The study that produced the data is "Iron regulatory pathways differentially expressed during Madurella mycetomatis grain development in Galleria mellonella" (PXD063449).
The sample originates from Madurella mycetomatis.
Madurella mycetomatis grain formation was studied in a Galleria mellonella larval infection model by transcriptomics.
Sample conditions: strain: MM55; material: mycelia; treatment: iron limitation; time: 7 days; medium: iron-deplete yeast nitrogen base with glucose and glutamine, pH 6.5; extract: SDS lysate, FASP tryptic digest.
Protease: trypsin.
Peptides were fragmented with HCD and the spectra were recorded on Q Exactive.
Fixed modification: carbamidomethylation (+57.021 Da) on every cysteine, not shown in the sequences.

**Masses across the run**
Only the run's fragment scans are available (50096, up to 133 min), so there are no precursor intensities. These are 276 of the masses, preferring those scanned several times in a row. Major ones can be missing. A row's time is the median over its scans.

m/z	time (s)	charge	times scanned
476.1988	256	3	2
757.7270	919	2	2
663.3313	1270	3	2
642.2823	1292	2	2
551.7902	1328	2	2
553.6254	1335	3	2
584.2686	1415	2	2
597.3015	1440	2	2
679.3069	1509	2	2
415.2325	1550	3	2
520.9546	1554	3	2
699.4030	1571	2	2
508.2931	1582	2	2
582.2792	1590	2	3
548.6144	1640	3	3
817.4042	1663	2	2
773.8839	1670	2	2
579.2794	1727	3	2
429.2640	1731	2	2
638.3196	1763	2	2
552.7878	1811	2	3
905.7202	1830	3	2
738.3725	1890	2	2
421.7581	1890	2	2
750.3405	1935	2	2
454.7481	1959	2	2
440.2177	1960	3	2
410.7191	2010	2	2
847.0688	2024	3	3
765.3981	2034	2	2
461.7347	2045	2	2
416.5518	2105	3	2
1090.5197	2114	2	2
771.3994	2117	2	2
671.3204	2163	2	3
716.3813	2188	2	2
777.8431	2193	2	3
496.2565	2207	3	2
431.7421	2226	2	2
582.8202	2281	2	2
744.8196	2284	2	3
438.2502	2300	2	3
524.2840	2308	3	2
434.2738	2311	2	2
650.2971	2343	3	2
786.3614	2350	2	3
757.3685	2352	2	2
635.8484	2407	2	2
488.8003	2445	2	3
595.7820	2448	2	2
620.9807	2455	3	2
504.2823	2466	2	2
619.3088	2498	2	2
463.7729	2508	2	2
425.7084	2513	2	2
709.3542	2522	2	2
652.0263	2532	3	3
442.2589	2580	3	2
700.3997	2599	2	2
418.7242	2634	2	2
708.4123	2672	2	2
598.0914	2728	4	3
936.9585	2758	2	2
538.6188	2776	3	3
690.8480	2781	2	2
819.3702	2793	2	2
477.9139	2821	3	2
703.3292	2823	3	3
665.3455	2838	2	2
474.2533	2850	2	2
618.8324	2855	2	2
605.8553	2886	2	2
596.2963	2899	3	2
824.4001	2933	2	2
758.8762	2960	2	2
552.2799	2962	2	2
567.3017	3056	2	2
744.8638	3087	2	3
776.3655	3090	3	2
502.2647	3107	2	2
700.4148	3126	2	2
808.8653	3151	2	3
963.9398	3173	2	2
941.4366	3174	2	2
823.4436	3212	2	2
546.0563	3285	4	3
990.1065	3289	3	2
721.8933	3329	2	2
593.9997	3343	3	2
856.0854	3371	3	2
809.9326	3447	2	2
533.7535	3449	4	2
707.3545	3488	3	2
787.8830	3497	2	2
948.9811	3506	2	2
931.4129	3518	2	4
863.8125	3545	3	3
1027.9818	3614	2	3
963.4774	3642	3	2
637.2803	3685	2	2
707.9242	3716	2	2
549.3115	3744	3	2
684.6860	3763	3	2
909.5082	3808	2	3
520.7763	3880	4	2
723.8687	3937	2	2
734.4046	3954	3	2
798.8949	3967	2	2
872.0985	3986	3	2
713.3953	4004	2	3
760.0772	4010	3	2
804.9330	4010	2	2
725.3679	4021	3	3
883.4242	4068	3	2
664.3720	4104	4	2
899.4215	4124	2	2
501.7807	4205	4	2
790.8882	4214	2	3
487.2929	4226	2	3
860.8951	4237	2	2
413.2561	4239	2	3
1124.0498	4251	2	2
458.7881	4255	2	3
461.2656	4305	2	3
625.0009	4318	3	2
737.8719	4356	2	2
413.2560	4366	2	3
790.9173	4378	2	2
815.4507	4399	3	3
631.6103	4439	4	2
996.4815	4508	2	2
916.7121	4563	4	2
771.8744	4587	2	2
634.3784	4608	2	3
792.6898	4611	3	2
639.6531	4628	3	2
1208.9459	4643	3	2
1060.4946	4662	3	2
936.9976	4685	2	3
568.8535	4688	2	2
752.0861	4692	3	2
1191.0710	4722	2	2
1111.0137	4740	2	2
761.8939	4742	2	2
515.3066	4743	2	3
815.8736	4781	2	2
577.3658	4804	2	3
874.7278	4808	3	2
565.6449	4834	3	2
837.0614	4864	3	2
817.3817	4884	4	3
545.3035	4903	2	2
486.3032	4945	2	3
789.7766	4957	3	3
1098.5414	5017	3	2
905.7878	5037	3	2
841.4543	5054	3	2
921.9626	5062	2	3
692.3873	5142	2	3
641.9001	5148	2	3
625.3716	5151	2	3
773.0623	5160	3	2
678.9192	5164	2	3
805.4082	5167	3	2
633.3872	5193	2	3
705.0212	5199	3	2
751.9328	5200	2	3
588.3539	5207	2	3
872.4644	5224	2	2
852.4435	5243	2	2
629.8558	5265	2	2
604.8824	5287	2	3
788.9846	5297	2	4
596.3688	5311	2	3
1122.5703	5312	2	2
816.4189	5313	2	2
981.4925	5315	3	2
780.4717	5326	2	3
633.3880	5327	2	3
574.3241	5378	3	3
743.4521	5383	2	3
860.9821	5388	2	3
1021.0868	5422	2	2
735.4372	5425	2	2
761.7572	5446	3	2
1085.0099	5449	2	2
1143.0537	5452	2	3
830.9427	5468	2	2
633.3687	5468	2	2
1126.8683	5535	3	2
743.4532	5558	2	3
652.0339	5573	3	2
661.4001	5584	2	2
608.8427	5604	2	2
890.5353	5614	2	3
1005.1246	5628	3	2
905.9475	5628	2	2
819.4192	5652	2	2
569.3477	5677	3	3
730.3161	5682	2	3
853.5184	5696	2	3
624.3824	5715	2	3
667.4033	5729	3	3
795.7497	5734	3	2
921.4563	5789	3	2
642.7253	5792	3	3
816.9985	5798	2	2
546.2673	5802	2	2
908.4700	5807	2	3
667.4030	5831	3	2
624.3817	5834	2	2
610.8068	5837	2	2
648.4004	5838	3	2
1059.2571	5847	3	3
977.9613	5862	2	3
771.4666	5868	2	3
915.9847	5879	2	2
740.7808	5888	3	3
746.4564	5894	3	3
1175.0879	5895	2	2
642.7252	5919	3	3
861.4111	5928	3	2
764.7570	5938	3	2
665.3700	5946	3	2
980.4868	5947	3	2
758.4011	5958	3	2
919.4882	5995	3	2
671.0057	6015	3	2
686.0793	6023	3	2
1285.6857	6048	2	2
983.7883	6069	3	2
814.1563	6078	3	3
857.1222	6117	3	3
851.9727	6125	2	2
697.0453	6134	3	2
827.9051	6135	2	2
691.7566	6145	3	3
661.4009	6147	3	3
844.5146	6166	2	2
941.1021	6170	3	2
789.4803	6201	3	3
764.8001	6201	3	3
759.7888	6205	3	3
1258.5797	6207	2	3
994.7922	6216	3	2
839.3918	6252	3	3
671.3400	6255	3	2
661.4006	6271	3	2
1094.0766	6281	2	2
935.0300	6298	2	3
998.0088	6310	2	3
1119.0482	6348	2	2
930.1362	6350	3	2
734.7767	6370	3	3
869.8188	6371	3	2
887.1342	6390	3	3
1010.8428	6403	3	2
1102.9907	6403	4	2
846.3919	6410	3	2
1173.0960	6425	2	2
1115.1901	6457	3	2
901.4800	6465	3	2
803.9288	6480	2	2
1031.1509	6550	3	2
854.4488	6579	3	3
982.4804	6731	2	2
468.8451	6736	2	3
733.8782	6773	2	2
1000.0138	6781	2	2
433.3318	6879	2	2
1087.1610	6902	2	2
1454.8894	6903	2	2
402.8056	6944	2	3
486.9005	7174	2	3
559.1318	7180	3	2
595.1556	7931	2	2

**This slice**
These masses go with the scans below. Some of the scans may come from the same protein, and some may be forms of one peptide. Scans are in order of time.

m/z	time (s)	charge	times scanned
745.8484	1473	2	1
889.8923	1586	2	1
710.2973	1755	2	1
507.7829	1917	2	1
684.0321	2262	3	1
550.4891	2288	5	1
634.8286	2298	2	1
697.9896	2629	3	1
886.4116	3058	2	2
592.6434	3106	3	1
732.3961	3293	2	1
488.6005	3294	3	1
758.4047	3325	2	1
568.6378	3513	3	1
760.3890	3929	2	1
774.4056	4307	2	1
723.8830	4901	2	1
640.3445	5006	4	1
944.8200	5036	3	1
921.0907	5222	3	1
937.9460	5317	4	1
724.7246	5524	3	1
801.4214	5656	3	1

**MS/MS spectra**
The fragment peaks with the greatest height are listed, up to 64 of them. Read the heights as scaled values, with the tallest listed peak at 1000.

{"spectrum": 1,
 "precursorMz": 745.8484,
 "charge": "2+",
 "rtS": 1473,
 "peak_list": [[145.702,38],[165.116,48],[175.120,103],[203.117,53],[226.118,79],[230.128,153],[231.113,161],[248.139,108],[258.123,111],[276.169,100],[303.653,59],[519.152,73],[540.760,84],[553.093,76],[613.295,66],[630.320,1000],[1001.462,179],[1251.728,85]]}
Top hit: QFVDANADPQETR
Conf.: 90%
Alternatives: none close
Source protein: NAD-specific glutamate dehydrogenase (MMYC01_210667, A0A175VPX0)
Peak identities:
| m/z | ion |
|---|---|
| 175.120 | y1 +R |
| 276.169 | y2 +T |
| 630.320 | y5 +PQE |
| 1001.462 | y9 |
| 613.295 | y5-NH3 |
| 258.123 | b2-H2O |
| 248.139 | a2 |
| 226.118 | PQ internal |

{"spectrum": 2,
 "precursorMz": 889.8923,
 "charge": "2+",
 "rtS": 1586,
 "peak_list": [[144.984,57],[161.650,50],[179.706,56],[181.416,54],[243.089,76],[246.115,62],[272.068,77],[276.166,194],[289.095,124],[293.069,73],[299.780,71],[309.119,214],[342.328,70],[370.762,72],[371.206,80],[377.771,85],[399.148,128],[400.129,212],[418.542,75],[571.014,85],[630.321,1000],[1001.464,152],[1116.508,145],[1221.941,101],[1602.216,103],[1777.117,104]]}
Against scan 1, the neutral mass is about 288.09 Da heavier. Shared peaks include that scan's y2, y5 and y9.
Top hit: QCQFVDANADPQETR
Conf.: 90%
Alternatives: none close
Source protein: NAD-specific glutamate dehydrogenase (MMYC01_210667, A0A175VPX0)
Peak identities:
| m/z | ion |
|---|---|
| 276.166 | y2 +TR |
| 630.321 | y5 +PQE |
| 1001.464 | y9 |
| 1116.508 | y10 +D |
| 289.095 | b2 +QC |
| 272.068 | b2-NH3 |
| 399.148 | b3-H2O |
| 400.129 | b3-NH3 |

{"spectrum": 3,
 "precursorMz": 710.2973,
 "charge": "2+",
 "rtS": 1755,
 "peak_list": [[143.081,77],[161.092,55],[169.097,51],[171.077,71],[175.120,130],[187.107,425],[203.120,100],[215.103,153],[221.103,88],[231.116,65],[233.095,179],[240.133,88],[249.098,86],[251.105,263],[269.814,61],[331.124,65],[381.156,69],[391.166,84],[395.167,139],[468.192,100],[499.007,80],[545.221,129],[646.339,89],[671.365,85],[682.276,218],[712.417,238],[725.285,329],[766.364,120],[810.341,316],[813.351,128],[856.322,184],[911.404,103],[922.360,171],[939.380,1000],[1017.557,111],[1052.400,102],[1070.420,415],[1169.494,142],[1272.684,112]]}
Top hit: DVSNEHQEMVMT
Conf.: 99%
Alternatives: none close
Source protein: NAD-specific glutamate dehydrogenase (MMYC01_210667, A0A175VPX0)
Peak identities:
| m/z | ion |
|---|---|
| 251.105 | y2 +MT |
| 215.103 | b2 +DV |
| 545.221 | b5 +SNE |
| 682.276 | b6 +H |
| 810.341 | b7 +Q |
| 939.380 | b8 +E |
| 1070.420 | b9 +M |
| 1169.494 | b10 +V |
| 233.095 | y2-H2O |
| 922.360 | b8-NH3 |
| 1052.400 | b9-H2O |
| 187.107 | a2 |
| 203.120 | MV-CO internal |
| 231.116 | MV internal |
| 331.124 | SNE internal |
| 395.167 | EHQ internal |

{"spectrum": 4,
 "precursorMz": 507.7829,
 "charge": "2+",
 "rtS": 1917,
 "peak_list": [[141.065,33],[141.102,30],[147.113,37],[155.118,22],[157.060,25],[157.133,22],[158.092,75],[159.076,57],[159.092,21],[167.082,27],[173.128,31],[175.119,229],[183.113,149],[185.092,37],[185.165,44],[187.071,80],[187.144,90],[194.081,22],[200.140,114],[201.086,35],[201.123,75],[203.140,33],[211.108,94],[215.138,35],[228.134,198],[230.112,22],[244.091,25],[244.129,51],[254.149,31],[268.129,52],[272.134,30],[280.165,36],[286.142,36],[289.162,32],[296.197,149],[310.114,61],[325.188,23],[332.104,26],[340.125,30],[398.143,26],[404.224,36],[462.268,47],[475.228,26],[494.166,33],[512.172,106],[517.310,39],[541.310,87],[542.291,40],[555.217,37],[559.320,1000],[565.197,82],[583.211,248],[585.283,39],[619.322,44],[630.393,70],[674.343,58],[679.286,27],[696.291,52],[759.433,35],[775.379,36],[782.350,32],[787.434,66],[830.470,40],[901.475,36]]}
Top hit: LNLDPSTVR
Conf.: 99%
Alternatives: none close
Source protein: NAD-specific glutamate dehydrogenase (MMYC01_210667, A0A175VPX0)
Peak identities:
| m/z | ion |
|---|---|
| 175.119 | y1 +R |
| 462.268 | y4 +STV |
| 559.320 | y5 +P |
| 280.165 | y5^2 |
| 674.343 | y6 +D |
| 787.434 | y7 +L |
| 901.475 | y8 +N |
| 228.134 | b2 +LN |
| 158.092 | y1-NH3 |
| 541.310 | y5-H2O |
| 542.291 | y5-NH3 |
| 211.108 | b2-NH3 |
| 200.140 | a2 |
| 167.082 | PS-H2O internal |
| 173.128 | TV-CO internal |
| 183.113 | TV-H2O internal |
| 185.092 | PS internal |
| 201.123 | TV internal |
| 268.129 | PST-H2O internal |
| 286.142 | PST internal |

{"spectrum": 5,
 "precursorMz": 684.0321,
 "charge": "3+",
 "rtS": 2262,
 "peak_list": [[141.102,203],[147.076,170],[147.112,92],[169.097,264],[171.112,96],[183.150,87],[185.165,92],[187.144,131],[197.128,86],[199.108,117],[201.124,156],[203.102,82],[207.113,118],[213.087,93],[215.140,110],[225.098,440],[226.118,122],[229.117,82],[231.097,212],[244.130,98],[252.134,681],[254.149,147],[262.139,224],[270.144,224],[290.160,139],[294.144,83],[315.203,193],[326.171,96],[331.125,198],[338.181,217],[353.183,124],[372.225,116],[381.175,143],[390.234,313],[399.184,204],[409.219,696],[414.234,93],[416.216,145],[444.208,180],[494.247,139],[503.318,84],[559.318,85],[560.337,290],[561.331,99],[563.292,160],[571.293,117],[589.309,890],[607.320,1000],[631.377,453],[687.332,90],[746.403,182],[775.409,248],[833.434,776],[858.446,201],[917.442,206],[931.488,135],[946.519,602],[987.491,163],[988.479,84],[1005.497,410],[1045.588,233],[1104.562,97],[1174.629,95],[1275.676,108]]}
Top hit: HSIAPTPATEVLSDAGLKDK
Conf.: 99%
Alternatives: none close
Source protein: NAD-specific glutamate dehydrogenase (MMYC01_210667, A0A175VPX0)
Peak identities:
| m/z | ion |
|---|---|
| 147.112 | y1 +K |
| 262.139 | y2 +D |
| 390.234 | y3 +K |
| 503.318 | y4 +L |
| 560.337 | y5 +G |
| 631.377 | y6 +A |
| 746.403 | y7 +D |
| 833.434 | y8 +S |
| 946.519 | y9 +L |
| 1045.588 | y10 +V |
| 1174.629 | y11 +E |
| 1275.676 | y12 +T |
| 225.098 | b2 +HS |
| 338.181 | b3 +I |
| 409.219 | b4 +A |
| 607.320 | b6 +PT |
| 775.409 | b8 +PA |
| 1005.497 | b10 +TE |
| 1104.562 | b11 +V |
| 244.130 | y2-H2O |
| 372.225 | y3-H2O |
| 589.309 | b6-H2O |
| 858.446 | b9-H2O |
| 987.491 | b10-H2O |
| 494.247 | b10-H2O^2 |
| 141.102 | AP-CO internal |
| 169.097 | AP internal |
| 171.112 | GL internal |
| 199.108 | PT internal |
| 201.124 | SI internal |
| 203.102 | TE-CO internal |
| 213.087 | TE-H2O internal |
| 229.117 | EV internal |
| 231.097 | TE internal |
| 252.134 | APT-H2O internal |
| 270.144 | APT internal |
| 331.125 | SDAG internal |
| 399.184 | PATE internal |
| 414.234 | GLKD internal |

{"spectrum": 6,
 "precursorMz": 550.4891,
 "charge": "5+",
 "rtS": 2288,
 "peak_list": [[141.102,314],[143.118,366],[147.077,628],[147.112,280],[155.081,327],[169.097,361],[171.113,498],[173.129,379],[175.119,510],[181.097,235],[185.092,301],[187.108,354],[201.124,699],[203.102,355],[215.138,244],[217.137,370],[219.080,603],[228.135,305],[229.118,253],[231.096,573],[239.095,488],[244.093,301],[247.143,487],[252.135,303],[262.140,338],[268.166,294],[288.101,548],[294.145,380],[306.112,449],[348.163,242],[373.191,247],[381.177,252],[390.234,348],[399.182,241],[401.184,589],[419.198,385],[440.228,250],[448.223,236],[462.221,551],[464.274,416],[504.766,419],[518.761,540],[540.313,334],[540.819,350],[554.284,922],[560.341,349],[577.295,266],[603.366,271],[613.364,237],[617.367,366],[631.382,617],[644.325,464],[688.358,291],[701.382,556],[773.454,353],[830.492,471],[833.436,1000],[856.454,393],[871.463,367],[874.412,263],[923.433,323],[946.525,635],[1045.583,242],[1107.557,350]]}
Relative to scan 5, this peptide measures about 698.33 Da heavier. Shared peaks include that scan's y1, y2, y3, y5, y6, y8, y9 and y10. Shifted by that mass: that scan's b2 to 923.433 (b9 here), b4 to 1107.557 (b11 here).
Top hit: LGGEADRHSIAPTPATEVLSDAGLKDK
Conf.: 99%
Alternatives: none close
Source protein: NAD-specific glutamate dehydrogenase (MMYC01_210667, A0A175VPX0)
Peak identities:
| m/z | ion |
|---|---|
| 147.112 | y1 +K |
| 262.140 | y2 +D |
| 390.234 | y3 +K |
| 560.341 | y5 +GL |
| 631.382 | y6 +A |
| 833.436 | y8 +SD |
| 946.525 | y9 +L |
| 1045.583 | y10 +V |
| 171.113 | b2 +LG |
| 228.135 | b3 +G |
| 923.433 | b9 |
| 462.221 | b9^2 |
| 518.761 | b10^2 +I |
| 1107.557 | b11 +A |
| 554.284 | b11^2 |
| 187.108 | y3-NH3^2 |
| 613.364 | y6-H2O |
| 644.325 | b13-H2O^2 |
| 143.118 | a2 |
| 244.093 | GGE internal |

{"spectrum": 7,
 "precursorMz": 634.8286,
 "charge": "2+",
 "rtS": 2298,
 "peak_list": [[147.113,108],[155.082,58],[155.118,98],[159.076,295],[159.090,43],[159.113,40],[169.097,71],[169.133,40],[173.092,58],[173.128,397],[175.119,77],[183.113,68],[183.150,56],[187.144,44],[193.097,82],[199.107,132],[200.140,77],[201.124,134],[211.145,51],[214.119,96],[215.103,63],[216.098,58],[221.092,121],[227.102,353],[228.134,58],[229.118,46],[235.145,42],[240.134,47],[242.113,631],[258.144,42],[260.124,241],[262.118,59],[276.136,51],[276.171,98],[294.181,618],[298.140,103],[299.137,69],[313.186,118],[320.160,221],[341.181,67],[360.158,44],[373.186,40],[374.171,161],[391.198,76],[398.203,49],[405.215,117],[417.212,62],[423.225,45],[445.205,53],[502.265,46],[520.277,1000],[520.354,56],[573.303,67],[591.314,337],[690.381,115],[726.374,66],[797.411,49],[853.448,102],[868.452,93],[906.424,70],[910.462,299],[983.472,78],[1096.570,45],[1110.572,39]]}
Top hit: SATVGYVAPEFK
Conf.: 99%
Alternatives: none close
Source protein: NAD-specific glutamate dehydrogenase (MMYC01_210667, A0A175VPX0)
Peak identities:
| m/z | ion |
|---|---|
| 147.113 | y1 +K |
| 294.181 | y2 +F |
| 423.225 | y3 +E |
| 520.277 | y4 +P |
| 591.314 | y5 +A |
| 690.381 | y6 +V |
| 853.448 | y7 +Y |
| 910.462 | y8 +G |
| 159.076 | b2 +SA |
| 260.124 | b3 +T |
| 276.171 | y2-H2O |
| 405.215 | y3-H2O |
| 502.265 | y4-H2O |
| 573.303 | y5-H2O |
| 242.113 | b3-H2O |
| 341.181 | b4-H2O |
| 398.203 | b5-H2O |
| 155.082 | AT-H2O internal |
| 169.097 | AP internal |
| 173.092 | AT internal |
| 173.128 | TV-CO internal |
| 183.113 | TV-H2O internal |
| 193.097 | GY-CO internal |
| 199.107 | PE-CO internal |
| 201.124 | TV internal |
| 221.092 | GY internal |
| 227.102 | PE internal |
| 240.134 | TVG-H2O internal |
| 258.144 | TVG internal |
| 298.140 | APE internal |
| 320.160 | VGY internal |
| 374.171 | PEF internal |
| 391.198 | GYVA internal |
| 445.205 | APEF internal |

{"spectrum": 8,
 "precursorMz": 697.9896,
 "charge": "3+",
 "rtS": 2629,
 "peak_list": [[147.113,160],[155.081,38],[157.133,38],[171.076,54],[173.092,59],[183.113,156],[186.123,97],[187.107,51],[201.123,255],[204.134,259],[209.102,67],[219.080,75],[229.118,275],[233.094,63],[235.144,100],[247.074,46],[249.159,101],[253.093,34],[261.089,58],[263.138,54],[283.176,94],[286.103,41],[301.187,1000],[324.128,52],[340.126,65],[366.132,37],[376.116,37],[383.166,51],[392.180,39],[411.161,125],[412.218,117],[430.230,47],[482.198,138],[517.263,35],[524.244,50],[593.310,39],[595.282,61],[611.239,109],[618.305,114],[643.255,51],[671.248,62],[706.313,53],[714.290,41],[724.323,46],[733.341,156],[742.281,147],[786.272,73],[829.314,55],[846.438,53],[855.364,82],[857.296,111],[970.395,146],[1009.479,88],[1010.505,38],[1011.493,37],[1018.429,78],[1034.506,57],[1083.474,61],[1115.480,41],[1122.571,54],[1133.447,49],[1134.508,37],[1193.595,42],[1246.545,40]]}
Top hit: LDMEASDHAIYIDTSEPGK
Conf.: 99%
Alternatives: none close
Source protein: NAD-specific glutamate dehydrogenase (MMYC01_210667, A0A175VPX0)
Peak identities:
| m/z | ion |
|---|---|
| 147.113 | y1 +K |
| 204.134 | y2 +G |
| 301.187 | y3 +P |
| 430.230 | y4 +E |
| 517.263 | y5 +S |
| 618.305 | y6 +T |
| 733.341 | y7 +D |
| 1009.479 | y9 +YI |
| 1122.571 | y10 +I |
| 1193.595 | y11 +A |
| 229.118 | b2 +LD |
| 970.395 | b9 |
| 1083.474 | b10 +I |
| 1246.545 | b11 +Y |
| 186.123 | y2-H2O |
| 187.107 | y2-NH3 |
| 283.176 | y3-H2O |
| 412.218 | y4-H2O |
| 201.123 | a2 |
| 155.081 | PG internal |
| 209.102 | HA internal |
| 219.080 | DM-CO internal |
| 233.094 | ME-CO internal |
| 247.074 | DM internal |
| 253.093 | DH internal |
| 261.089 | ME internal |
| 324.128 | DHA internal |
| 340.126 | SDH internal |
| 376.116 | DME internal |
| 392.180 | YID internal |
| 411.161 | ASDH internal |

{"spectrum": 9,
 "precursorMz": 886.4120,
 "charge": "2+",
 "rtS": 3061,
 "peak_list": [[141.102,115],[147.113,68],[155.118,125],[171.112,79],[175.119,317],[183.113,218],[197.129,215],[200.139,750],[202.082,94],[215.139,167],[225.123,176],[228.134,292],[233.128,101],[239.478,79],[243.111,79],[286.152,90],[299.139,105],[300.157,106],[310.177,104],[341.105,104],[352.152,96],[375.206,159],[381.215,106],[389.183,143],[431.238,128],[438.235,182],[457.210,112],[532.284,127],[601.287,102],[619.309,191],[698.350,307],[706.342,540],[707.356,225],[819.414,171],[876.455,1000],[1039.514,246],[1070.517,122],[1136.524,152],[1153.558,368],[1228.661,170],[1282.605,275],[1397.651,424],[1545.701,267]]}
Top hit: NLFDENYGLSSTQQR
Conf.: 99%
Alternatives: none close
Source protein: NAD-specific glutamate dehydrogenase (MMYC01_210667, A0A175VPX0)
Peak identities:
| m/z | ion |
|---|---|
| 175.119 | y1 +R |
| 431.238 | y3 +QQ |
| 532.284 | y4 +T |
| 619.309 | y5 +S |
| 706.342 | y6 +S |
| 876.455 | y8 +GL |
| 1039.514 | y9 +Y |
| 1153.558 | y10 +N |
| 1282.605 | y11 +E |
| 228.134 | b2 +NL |
| 375.206 | b3 +F |
| 286.152 | y2-NH3 |
| 1136.524 | y10-NH3 |
| 200.139 | a2 |
| 171.112 | GL internal |

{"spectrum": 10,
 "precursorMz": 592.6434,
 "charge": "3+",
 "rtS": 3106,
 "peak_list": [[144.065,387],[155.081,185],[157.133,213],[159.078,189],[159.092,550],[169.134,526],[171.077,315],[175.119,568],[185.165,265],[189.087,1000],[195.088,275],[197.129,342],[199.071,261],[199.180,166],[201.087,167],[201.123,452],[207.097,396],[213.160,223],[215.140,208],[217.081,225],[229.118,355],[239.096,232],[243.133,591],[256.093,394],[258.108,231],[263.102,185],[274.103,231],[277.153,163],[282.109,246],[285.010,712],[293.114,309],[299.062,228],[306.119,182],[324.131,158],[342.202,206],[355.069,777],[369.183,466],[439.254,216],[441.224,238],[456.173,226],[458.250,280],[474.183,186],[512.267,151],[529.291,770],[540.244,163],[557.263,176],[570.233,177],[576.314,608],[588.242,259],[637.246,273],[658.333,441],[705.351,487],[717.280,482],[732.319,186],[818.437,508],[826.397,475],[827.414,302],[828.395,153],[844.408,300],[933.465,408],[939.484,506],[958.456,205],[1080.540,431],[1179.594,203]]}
Top hit: TGPVIEVFDIEGSREK
Conf.: 90%
Alternatives: none close
Source protein: NAD-specific glutamate dehydrogenase (MMYC01_210667, A0A175VPX0)
Peak identities:
| m/z | ion |
|---|---|
| 576.314 | y5 |
| 705.351 | y6 +E |
| 818.437 | y7 +I |
| 933.465 | y8 +D |
| 1080.540 | y9 +F |
| 1179.594 | y10 +V |
| 159.078 | b2 +TG |

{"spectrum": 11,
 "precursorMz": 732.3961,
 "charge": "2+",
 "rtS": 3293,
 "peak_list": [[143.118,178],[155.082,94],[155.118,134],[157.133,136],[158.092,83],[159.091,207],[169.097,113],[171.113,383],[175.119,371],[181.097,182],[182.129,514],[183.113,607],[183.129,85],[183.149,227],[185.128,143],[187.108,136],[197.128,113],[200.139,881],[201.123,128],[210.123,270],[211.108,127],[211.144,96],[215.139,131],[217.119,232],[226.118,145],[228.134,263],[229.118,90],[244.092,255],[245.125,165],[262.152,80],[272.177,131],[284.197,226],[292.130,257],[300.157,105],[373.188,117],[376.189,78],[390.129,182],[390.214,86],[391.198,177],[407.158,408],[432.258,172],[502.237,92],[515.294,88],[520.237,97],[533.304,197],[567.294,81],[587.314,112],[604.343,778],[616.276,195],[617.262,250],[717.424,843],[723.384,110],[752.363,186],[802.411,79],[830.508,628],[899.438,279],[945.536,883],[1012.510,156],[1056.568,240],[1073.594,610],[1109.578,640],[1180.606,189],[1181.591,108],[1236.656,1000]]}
Top hit: QVYQDIIATAVSR
Conf.: 99%
Alternatives: none close
Source protein: NAD-specific glutamate dehydrogenase (MMYC01_210667, A0A175VPX0)
Peak identities:
| m/z | ion |
|---|---|
| 175.119 | y1 +R |
| 262.152 | y2 +S |
| 432.258 | y4 +AV |
| 533.304 | y5 +T |
| 604.343 | y6 +A |
| 717.424 | y7 +I |
| 830.508 | y8 +I |
| 945.536 | y9 +D |
| 1073.594 | y10 +Q |
| 1236.656 | y11 +Y |
| 228.134 | b2 +QV |
| 391.198 | b3 +Y |
| 158.092 | y1-NH3 |
| 245.125 | y2-NH3 |
| 515.294 | y5-H2O |
| 587.314 | y6-NH3 |
| 1056.568 | y10-NH3 |
| 210.123 | b2-H2O |
| 211.108 | b2-NH3 |
| 373.188 | b3-H2O |
| 616.276 | b5-H2O |
| 617.262 | b5-NH3 |
| 200.139 | a2 |
| 723.384 | parent-H2O^2 |
| 143.118 | AV-CO internal |
| 157.133 | IA-CO internal |
| 169.097 | VS-H2O internal |
| 171.113 | AV internal |
| 185.128 | IA internal |
| 187.108 | VS internal |
| 201.123 | DI-CO internal |
| 229.118 | DI internal |
| 244.092 | QD internal |
| 292.130 | YQ internal |
| 407.158 | YQD internal |
| 520.237 | YQDI internal |

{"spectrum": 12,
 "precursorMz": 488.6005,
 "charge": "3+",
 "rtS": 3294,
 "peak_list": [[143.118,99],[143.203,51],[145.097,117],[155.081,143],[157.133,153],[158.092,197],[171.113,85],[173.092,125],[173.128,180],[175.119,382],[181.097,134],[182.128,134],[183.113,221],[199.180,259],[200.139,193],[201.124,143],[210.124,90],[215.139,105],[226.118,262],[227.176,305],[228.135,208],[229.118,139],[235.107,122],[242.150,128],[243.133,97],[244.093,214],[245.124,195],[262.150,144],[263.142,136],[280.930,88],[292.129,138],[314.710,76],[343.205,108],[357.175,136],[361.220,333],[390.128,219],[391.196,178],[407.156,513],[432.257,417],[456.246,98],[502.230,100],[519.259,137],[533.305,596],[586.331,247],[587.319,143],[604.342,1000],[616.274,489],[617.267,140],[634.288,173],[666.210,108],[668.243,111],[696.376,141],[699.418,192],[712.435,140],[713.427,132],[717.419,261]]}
Same neutral mass as scan 11, at another charge and at about the same time. The peaks in common include scan 11's b2, b3, y1, y2, y4, y5, y6 and y7.
Top hit: QVYQDIIATAVSR
Conf.: 99%
Alternatives: none close
Source protein: NAD-specific glutamate dehydrogenase (MMYC01_210667, A0A175VPX0)
Peak identities:
| m/z | ion |
|---|---|
| 175.119 | y1 +R |
| 262.150 | y2 +S |
| 361.220 | y3 +V |
| 432.257 | y4 +A |
| 533.305 | y5 +T |
| 604.342 | y6 +A |
| 717.419 | y7 +I |
| 228.135 | b2 +QV |
| 391.196 | b3 +Y |
| 519.259 | b4 +Q |
| 634.288 | b5 +D |
| 158.092 | y1-NH3 |
| 245.124 | y2-NH3 |
| 343.205 | y3-H2O |
| 586.331 | y6-H2O |
| 587.319 | y6-NH3 |
| 699.418 | y7-H2O |
| 210.124 | b2-H2O |
| 502.230 | b4-NH3 |
| 616.274 | b5-H2O |
| 617.267 | b5-NH3 |
| 200.139 | a2 |
| 143.118 | AV-CO internal |
| 145.097 | AT-CO internal |
| 155.081 | AT-H2O internal |
| 171.113 | AV internal |
| 173.092 | AT internal |
| 199.180 | II-CO internal |
| 201.124 | DI-CO internal |
| 227.176 | II internal |
| 229.118 | DI internal |
| 244.093 | QD internal |
| 263.142 | VY internal |
| 292.129 | YQ internal |
| 357.175 | QDI internal |
| 407.156 | YQD internal |

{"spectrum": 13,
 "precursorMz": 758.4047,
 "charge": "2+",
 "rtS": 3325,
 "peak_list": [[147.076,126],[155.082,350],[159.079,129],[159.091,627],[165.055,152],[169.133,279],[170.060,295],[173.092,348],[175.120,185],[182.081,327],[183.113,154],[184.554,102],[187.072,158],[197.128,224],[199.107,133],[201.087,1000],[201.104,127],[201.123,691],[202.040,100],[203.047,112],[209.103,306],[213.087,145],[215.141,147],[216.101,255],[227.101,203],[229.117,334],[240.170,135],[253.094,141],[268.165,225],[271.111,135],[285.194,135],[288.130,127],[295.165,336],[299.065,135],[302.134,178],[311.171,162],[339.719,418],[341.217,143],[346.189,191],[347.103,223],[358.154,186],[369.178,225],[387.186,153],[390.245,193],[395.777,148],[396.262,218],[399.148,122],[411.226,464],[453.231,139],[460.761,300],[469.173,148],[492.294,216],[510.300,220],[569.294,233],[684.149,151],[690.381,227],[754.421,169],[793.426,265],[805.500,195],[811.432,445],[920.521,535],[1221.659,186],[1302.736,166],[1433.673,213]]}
Top hit: AETPGIKNPVVDLY
Conf.: 75%
Alternatives: another sequence or form (prob. 25%)
Source protein: NAD-specific glutamate dehydrogenase (MMYC01_210667, A0A175VPX0), if the peptide is right
Peak identities:
| m/z | ion |
|---|---|
| 182.081 | y1 +Y |
| 295.165 | y2 +L |
| 201.087 | b2 +AE |
| 302.134 | b3 +T |
| 569.294 | b6 +PGI |
| 811.432 | b8 +KN |
| 1221.659 | b12 |
| 793.426 | b8-H2O |
| 173.092 | a2 |
| 268.165 | PGI internal |
| 311.171 | NPV internal |
| 396.262 | PGIK internal |
| 411.226 | PVVD internal |
| 510.300 | PGIKN internal |

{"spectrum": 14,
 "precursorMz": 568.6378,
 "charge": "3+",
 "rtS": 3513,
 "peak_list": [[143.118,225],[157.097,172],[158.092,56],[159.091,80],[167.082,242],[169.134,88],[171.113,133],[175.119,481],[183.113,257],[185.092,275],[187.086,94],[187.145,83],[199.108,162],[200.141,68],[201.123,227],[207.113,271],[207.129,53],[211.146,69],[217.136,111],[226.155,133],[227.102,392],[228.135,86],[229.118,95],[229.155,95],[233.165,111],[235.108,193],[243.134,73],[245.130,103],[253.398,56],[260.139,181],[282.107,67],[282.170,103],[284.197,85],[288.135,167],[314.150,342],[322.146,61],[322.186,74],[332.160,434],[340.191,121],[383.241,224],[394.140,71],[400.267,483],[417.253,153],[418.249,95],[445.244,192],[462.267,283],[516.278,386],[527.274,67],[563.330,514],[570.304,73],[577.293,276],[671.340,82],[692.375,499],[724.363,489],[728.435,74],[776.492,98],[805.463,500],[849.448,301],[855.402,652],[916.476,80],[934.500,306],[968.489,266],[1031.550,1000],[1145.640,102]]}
Top hit: LDPSFLPEIEYPKR
Conf.: 99%
Alternatives: none close
Source protein: NAD-specific glutamate dehydrogenase (MMYC01_210667, A0A175VPX0)
Peak identities:
| m/z | ion |
|---|---|
| 175.119 | y1 +R |
| 400.267 | y3 +PK |
| 563.330 | y4 +Y |
| 282.170 | y4^2 |
| 692.375 | y5 +E |
| 805.463 | y6 +I |
| 934.500 | y7 +E |
| 1031.550 | y8 +P |
| 516.278 | y8^2 |
| 229.118 | b2 +LD |
| 158.092 | y1-NH3 |
| 383.241 | y3-NH3 |
| 201.123 | a2 |
| 314.150 | PSF-H2O internal |
| 332.160 | PSF internal |
| 445.244 | PSFL internal |
| 671.340 | PSFLPE internal |

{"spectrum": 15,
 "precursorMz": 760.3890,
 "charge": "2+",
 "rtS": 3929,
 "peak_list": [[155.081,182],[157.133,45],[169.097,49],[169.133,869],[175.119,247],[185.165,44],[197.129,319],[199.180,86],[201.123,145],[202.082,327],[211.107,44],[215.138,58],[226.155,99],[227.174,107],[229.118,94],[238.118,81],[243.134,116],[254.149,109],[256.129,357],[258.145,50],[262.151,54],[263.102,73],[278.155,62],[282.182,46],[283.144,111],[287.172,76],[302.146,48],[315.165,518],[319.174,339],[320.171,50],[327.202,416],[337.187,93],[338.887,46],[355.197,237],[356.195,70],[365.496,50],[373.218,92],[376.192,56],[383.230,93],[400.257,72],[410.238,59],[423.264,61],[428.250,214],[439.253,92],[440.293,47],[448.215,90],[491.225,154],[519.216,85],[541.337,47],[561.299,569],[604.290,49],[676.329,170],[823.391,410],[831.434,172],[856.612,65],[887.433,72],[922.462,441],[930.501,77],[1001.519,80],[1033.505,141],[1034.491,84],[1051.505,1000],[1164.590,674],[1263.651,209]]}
Top hit: TGPVIEVFDIEGSR isolated at M+1
Conf.: 90%
Alternatives: none close
Source protein: NAD-specific glutamate dehydrogenase (MMYC01_210667, A0A175VPX0)
Peak identities:
| m/z | ion |
|---|---|
| 175.119 | y1 +R |
| 262.151 | y2 +S |
| 319.174 | y3 +G |
| 448.215 | y4 +E |
| 561.299 | y5 +I |
| 676.329 | y6 +D |
| 823.391 | y7 +F |
| 922.462 | y8 +V |
| 1051.505 | y9 +E |
| 1164.590 | y10 +I |
| 1263.651 | y11 +V |
| 256.129 | b3 +TGP |
| 355.197 | b4 +V |
| 302.146 | y3-NH3 |
| 238.118 | b3-H2O |
| 337.187 | b4-H2O |
| 327.202 | a4 |
| 155.081 | GP internal |
| 169.133 | PV-CO internal |
| 197.129 | PV internal |
| 201.123 | EV-CO internal |
| 211.107 | EV-H2O internal |
| 215.138 | IE-CO internal |
| 229.118 | EV internal |
| 243.134 | IE internal |
| 254.149 | GPV internal |
| 263.102 | FD internal |
| 439.253 | PVIE internal |

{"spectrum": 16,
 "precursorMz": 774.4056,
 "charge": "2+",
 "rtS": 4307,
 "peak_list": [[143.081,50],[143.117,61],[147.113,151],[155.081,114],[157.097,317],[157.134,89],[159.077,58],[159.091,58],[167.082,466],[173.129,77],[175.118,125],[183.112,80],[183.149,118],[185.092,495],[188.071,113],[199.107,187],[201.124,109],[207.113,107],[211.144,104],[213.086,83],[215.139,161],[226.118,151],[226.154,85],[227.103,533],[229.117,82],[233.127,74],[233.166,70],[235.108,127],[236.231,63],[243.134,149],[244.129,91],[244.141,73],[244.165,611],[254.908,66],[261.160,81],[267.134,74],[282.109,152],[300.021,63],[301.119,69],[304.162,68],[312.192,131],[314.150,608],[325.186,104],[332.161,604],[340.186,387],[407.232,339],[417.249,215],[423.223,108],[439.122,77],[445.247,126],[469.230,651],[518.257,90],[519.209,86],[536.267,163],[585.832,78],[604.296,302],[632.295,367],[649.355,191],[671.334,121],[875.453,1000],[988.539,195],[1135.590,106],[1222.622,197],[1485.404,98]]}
Relative to scan 14, this peptide measures about 156.09 Da lighter. Shared peaks include that scan's b2. Moved by the same mass: scan 14's y3 to 244.165 (y2 here), y4 to 407.232 (y3 here), y5 to 536.267 (y4 here), y6 to 649.355 (y5 here), y8 to 875.453 (y7 here).
Top hit: LDPSFLPEIEYPK
Conf.: 99%
Alternatives: none close
Source protein: NAD-specific glutamate dehydrogenase (MMYC01_210667, A0A175VPX0)
Peak identities:
| m/z | ion |
|---|---|
| 147.113 | y1 +K |
| 244.165 | y2 +P |
| 407.232 | y3 +Y |
| 536.267 | y4 +E |
| 649.355 | y5 +I |
| 875.453 | y7 +PE |
| 988.539 | y8 +L |
| 1135.590 | y9 +F |
| 1222.622 | y10 +S |
| 229.117 | b2 +LD |
| 226.154 | y2-H2O |
| 518.257 | y4-H2O |
| 201.124 | a2 |
| 314.150 | PSF-H2O internal |
| 332.161 | PSF internal |
| 340.186 | LPE internal |
| 445.247 | PSFL internal |
| 469.230 | PEIE internal |
| 632.295 | PEIEY internal |
| 671.334 | PSFLPE internal |

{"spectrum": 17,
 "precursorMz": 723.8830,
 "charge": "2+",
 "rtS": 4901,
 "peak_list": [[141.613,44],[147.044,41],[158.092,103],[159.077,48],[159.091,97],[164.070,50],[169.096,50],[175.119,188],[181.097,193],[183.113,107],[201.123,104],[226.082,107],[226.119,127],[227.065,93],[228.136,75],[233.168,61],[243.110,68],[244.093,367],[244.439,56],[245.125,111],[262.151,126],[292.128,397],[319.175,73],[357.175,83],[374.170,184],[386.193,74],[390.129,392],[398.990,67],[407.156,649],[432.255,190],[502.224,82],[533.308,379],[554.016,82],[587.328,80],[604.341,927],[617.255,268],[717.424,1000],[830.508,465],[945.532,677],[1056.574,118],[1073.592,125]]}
Against scan 11, this peptide measures about 17.03 Da lighter. The peaks in common include scan 11's y2, y4, y5, y6, y7, y8, y9 and y10. Shifted by that mass: scan 11's b3 to 374.170.
Top hit: [-17.0265]-QVYQDIIATAVSR
Conf.: 99%
Alternatives: none close
Source protein: NAD-specific glutamate dehydrogenase (MMYC01_210667, A0A175VPX0)
Peak identities:
| m/z | ion |
|---|---|
| 175.119 | y1 +R |
| 262.151 | y2 +S |
| 432.255 | y4 +AV |
| 533.308 | y5 +T |
| 604.341 | y6 +A |
| 717.424 | y7 +I |
| 830.508 | y8 +I |
| 945.532 | y9 +D |
| 1073.592 | y10 +Q |
| 374.170 | b3 +[-17.0265]-QVY |
| 502.224 | b4 +Q |
| 617.255 | b5 +D |
| 158.092 | y1-NH3 |
| 245.125 | y2-NH3 |
| 1056.574 | y10-NH3 |
| 183.113 | a2 |
| 244.093 | QD internal |
| 292.128 | YQ internal |
| 357.175 | QDI internal |
| 407.156 | YQD internal |

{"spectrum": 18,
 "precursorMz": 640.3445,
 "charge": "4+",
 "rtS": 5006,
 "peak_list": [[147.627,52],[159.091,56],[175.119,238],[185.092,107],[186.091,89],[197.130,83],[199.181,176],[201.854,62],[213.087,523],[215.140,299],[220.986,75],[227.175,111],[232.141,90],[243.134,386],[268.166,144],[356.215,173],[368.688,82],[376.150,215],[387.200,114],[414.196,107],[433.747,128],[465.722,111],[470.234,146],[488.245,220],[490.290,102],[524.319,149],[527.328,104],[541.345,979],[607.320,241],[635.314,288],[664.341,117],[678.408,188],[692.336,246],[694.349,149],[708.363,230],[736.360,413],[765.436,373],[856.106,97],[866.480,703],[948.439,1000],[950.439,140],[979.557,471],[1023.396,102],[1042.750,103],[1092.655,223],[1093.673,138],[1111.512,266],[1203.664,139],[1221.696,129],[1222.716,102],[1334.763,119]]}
Top hit: RTETFTPDYILEIITSHPGLVR
Conf.: 99%
Alternatives: none close
Source protein: NAD-specific glutamate dehydrogenase (MMYC01_210667, A0A175VPX0)
Peak identities:
| m/z | ion |
|---|---|
| 175.119 | y1 +R |
| 541.345 | y5 |
| 678.408 | y6 +H |
| 765.436 | y7 +S |
| 866.480 | y8 +T |
| 433.747 | y8^2 |
| 979.557 | y9 +I |
| 490.290 | y9^2 |
| 1092.655 | y10 +I |
| 1221.696 | y11 +E |
| 1334.763 | y12 +L |
| 387.200 | b3 +RTE |
| 488.245 | b4 +T |
| 635.314 | b5 +F |
| 736.360 | b6 +T |
| 368.688 | b6^2 |
| 948.439 | b8 +PD |
| 1111.512 | b9 +Y |
| 524.319 | y5-NH3 |
| 1203.664 | y11-H2O |
| 470.234 | b4-H2O |
| 465.722 | b8-H2O^2 |
| 607.320 | a5 |
| 708.363 | a6 |
| 185.092 | PD-CO internal |
| 197.130 | IT-H2O internal |
| 199.181 | IL-CO internal |
| 213.087 | PD internal |
| 215.140 | IT internal |
| 227.175 | IL internal |
| 243.134 | LE internal |
| 268.166 | PGL internal |
| 356.215 | ILE internal |
| 376.150 | PDY internal |

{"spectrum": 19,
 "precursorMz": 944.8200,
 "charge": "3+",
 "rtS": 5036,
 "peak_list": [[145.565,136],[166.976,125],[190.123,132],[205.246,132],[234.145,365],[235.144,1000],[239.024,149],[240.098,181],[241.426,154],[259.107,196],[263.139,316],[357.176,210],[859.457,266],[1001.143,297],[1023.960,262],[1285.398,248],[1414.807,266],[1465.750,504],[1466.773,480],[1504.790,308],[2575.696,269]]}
Top hit: YVEQFSN[+0.9840]GITIISSYLRPATNLESK isolated at M+1
Conf.: 55%
Alternatives: another sequence or form (prob. 45%)
Source protein: NAD-specific glutamate dehydrogenase (MMYC01_210667, A0A175VPX0), if the peptide is right
Peak identities:
| m/z | ion |
|---|---|
| 234.145 | y2 +SK |
| 859.457 | y8 |
| 1465.750 | y13 |
| 263.139 | b2 +YV |
| 235.144 | a2 |
| 357.176 | VEQ internal |

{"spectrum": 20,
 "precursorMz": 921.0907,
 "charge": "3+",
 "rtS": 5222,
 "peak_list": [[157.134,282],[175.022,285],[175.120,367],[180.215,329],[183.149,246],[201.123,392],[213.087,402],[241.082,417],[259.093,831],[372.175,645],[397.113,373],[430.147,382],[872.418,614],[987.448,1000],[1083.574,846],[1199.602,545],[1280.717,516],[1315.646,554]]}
Top hit: EEILFMGPDENTADLVDWATMHAR
Conf.: 90%
Alternatives: none close
Source protein: NAD-specific glutamate dehydrogenase (MMYC01_210667, A0A175VPX0)
Peak identities:
| m/z | ion |
|---|---|
| 175.120 | y1 +R |
| 872.418 | y7 |
| 987.448 | y8 +D |
| 1199.602 | y10 +LV |
| 259.093 | b2 +EE |
| 372.175 | b3 +I |
| 241.082 | b2-H2O |
| 213.087 | PD internal |

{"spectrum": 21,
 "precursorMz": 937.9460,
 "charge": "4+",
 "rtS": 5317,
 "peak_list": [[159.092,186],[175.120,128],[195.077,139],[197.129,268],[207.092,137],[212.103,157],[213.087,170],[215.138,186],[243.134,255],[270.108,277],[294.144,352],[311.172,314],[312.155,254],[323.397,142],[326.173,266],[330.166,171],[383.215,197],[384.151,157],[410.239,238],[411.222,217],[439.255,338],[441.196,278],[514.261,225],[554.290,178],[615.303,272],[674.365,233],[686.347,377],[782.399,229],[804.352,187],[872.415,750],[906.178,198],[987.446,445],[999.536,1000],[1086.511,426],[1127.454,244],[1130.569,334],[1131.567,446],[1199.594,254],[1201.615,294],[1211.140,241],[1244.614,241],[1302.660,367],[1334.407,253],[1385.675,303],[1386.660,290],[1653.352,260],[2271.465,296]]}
Top hit: NPVVDLYGKEEILFMGPDEN[+0.9840]TADLVDWATMHAR isolated at M+1
Conf.: 80%
Alternatives: NPVVDLYGKEEILFMGPDENTADLVDWATMHAR isolated at M+2 (prob. 10%); another sequence or form (prob. 10%)
Source protein: NAD-specific glutamate dehydrogenase (MMYC01_210667, A0A175VPX0)
Peak identities, assuming the first:
| m/z | ion |
|---|---|
| 175.120 | y1 +R |
| 383.215 | y3 +HA |
| 514.261 | y4 +M |
| 615.303 | y5 +T |
| 686.347 | y6 +A |
| 872.415 | y7 +W |
| 987.446 | y8 +D |
| 1086.511 | y9 +V |
| 1199.594 | y10 +L |
| 1385.675 | y12 +AD |
| 212.103 | b2 +NP |
| 311.172 | b3 +V |
| 410.239 | b4 +V |
| 1244.614 | b11 |
| 195.077 | b2-NH3 |
| 294.144 | b3-NH3 |
| 270.108 | GPD internal |
| 411.222 | PVVD internal |
| 159.092 | immonium W |

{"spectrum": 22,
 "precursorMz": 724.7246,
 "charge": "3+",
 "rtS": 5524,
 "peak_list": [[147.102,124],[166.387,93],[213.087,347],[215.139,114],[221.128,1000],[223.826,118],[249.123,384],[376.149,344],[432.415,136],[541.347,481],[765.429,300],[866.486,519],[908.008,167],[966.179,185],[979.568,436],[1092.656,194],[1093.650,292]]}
Against scan 18, the neutral mass is about 386.20 Da lighter. The peaks in common include that scan's y5, y7, y8, y9 and y10. Moved by the same mass: scan 18's b5 to 249.123 (b2 here).
Top hit: TFTPDYILEIITSHPGLVR
Conf.: 90%
Alternatives: none close
Source protein: NAD-specific glutamate dehydrogenase (MMYC01_210667, A0A175VPX0)
Peak identities:
| m/z | ion |
|---|---|
| 541.347 | y5 |
| 765.429 | y7 +SH |
| 866.486 | y8 +T |
| 979.568 | y9 +I |
| 1092.656 | y10 +I |
| 249.123 | b2 +TF |
| 221.128 | a2 |
| 213.087 | PD internal |
| 215.139 | IT internal |
| 376.149 | PDY internal |

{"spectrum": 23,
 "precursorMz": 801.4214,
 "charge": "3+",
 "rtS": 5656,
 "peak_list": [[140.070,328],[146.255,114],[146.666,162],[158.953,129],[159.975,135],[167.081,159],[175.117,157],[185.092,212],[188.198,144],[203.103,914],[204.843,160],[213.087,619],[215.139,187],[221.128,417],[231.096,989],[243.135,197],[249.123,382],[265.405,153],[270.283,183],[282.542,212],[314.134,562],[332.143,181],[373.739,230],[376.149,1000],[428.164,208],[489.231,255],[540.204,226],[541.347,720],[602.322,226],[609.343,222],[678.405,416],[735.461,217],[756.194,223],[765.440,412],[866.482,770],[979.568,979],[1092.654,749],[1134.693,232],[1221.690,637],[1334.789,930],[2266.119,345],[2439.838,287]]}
Relative to scan 18, this peptide measures about 156.11 Da lighter. Shared peaks include that scan's y5, y6, y7, y8, y9, y10, y11 and y12. Moved by the same mass: that scan's b3 to 231.096 (b2 here), b4 to 332.143 (b3 here).
Top hit: TETFTPDYILEIITSHPGLVR
Conf.: 99%
Alternatives: none close
Source protein: NAD-specific glutamate dehydrogenase (MMYC01_210667, A0A175VPX0)
Peak identities:
| m/z | ion |
|---|---|
| 175.117 | y1 +R |
| 541.347 | y5 |
| 678.405 | y6 +H |
| 765.440 | y7 +S |
| 866.482 | y8 +T |
| 979.568 | y9 +I |
| 1092.654 | y10 +I |
| 1221.690 | y11 +E |
| 1334.789 | y12 +L |
| 231.096 | b2 +TE |
| 332.143 | b3 +T |
| 213.087 | b2-H2O |
| 314.134 | b3-H2O |
| 203.103 | a2 |
| 215.139 | IT internal |
| 221.128 | TF-CO internal |
| 243.135 | LE internal |
| 249.123 | TF internal |
| 376.149 | PDY internal |
| 489.231 | PDYI internal |
| 602.322 | PDYIL internal |

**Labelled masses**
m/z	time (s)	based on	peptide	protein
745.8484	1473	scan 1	QFVDANADPQETR	NAD-specific glutamate dehydrogenase (A0A175VPX0)
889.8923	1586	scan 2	QCQFVDANADPQETR	NAD-specific glutamate dehydrogenase (A0A175VPX0)
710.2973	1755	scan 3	DVSNEHQEMVMT	NAD-specific glutamate dehydrogenase (A0A175VPX0)
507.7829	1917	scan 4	LNLDPSTVR	NAD-specific glutamate dehydrogenase (A0A175VPX0)
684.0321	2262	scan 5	HSIAPTPATEVLSDAGLKDK	NAD-specific glutamate dehydrogenase (A0A175VPX0)
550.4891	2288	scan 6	LGGEADRHSIAPTPATEVLSDAGLKDK	NAD-specific glutamate dehydrogenase (A0A175VPX0)
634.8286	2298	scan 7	SATVGYVAPEFK	NAD-specific glutamate dehydrogenase (A0A175VPX0)
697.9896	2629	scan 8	LDMEASDHAIYIDTSEPGK	NAD-specific glutamate dehydrogenase (A0A175VPX0)
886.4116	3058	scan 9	NLFDENYGLSSTQQR	NAD-specific glutamate dehydrogenase (A0A175VPX0)
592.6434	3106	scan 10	TGPVIEVFDIEGSREK	NAD-specific glutamate dehydrogenase (A0A175VPX0)
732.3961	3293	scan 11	QVYQDIIATAVSR	NAD-specific glutamate dehydrogenase (A0A175VPX0)
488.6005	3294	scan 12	QVYQDIIATAVSR	NAD-specific glutamate dehydrogenase (A0A175VPX0)
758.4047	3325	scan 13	AETPGIKNPVVDLY (uncertain)	NAD-specific glutamate dehydrogenase (A0A175VPX0), if the peptide is right
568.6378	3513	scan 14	LDPSFLPEIEYPKR	NAD-specific glutamate dehydrogenase (A0A175VPX0)
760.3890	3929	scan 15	TGPVIEVFDIEGSR isolated at M+1	NAD-specific glutamate dehydrogenase (A0A175VPX0)
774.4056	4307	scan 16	LDPSFLPEIEYPK	NAD-specific glutamate dehydrogenase (A0A175VPX0)
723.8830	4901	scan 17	[-17.0265]-QVYQDIIATAVSR	NAD-specific glutamate dehydrogenase (A0A175VPX0)
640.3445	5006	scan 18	RTETFTPDYILEIITSHPGLVR	NAD-specific glutamate dehydrogenase (A0A175VPX0)
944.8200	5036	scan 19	YVEQFSN[+0.9840]GITIISSYLRPATNLESK isolated at M+1 (uncertain)	NAD-specific glutamate dehydrogenase (A0A175VPX0), if the peptide is right
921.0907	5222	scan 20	EEILFMGPDENTADLVDWATMHAR	NAD-specific glutamate dehydrogenase (A0A175VPX0)
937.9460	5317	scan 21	NPVVDLYGKEEILFMGPDEN[+0.9840]TADLVDWATMHAR isolated at M+1 (uncertain)	NAD-specific glutamate dehydrogenase (A0A175VPX0)
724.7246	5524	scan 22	TFTPDYILEIITSHPGLVR	NAD-specific glutamate dehydrogenase (A0A175VPX0)
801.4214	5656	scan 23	TETFTPDYILEIITSHPGLVR	NAD-specific glutamate dehydrogenase (A0A175VPX0)

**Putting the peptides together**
- Scans 1, 2, 3, 4, 5, 6, 7, 8, 9, 10, 11, 12, 14, 15, 16, 17, 18, 20, 21, 22 and 23: 19 peptides of NAD-specific glutamate dehydrogenase (MMYC01_210667, A0A175VPX0). These scans cover residues 99-110, 186-204, 257-271, 290-318, 462-483, 496-522, 526-537, 563-576, 620-634, 683-715 and 759-767 of its 1100 residues. Scans 13 and 19 may belong here too.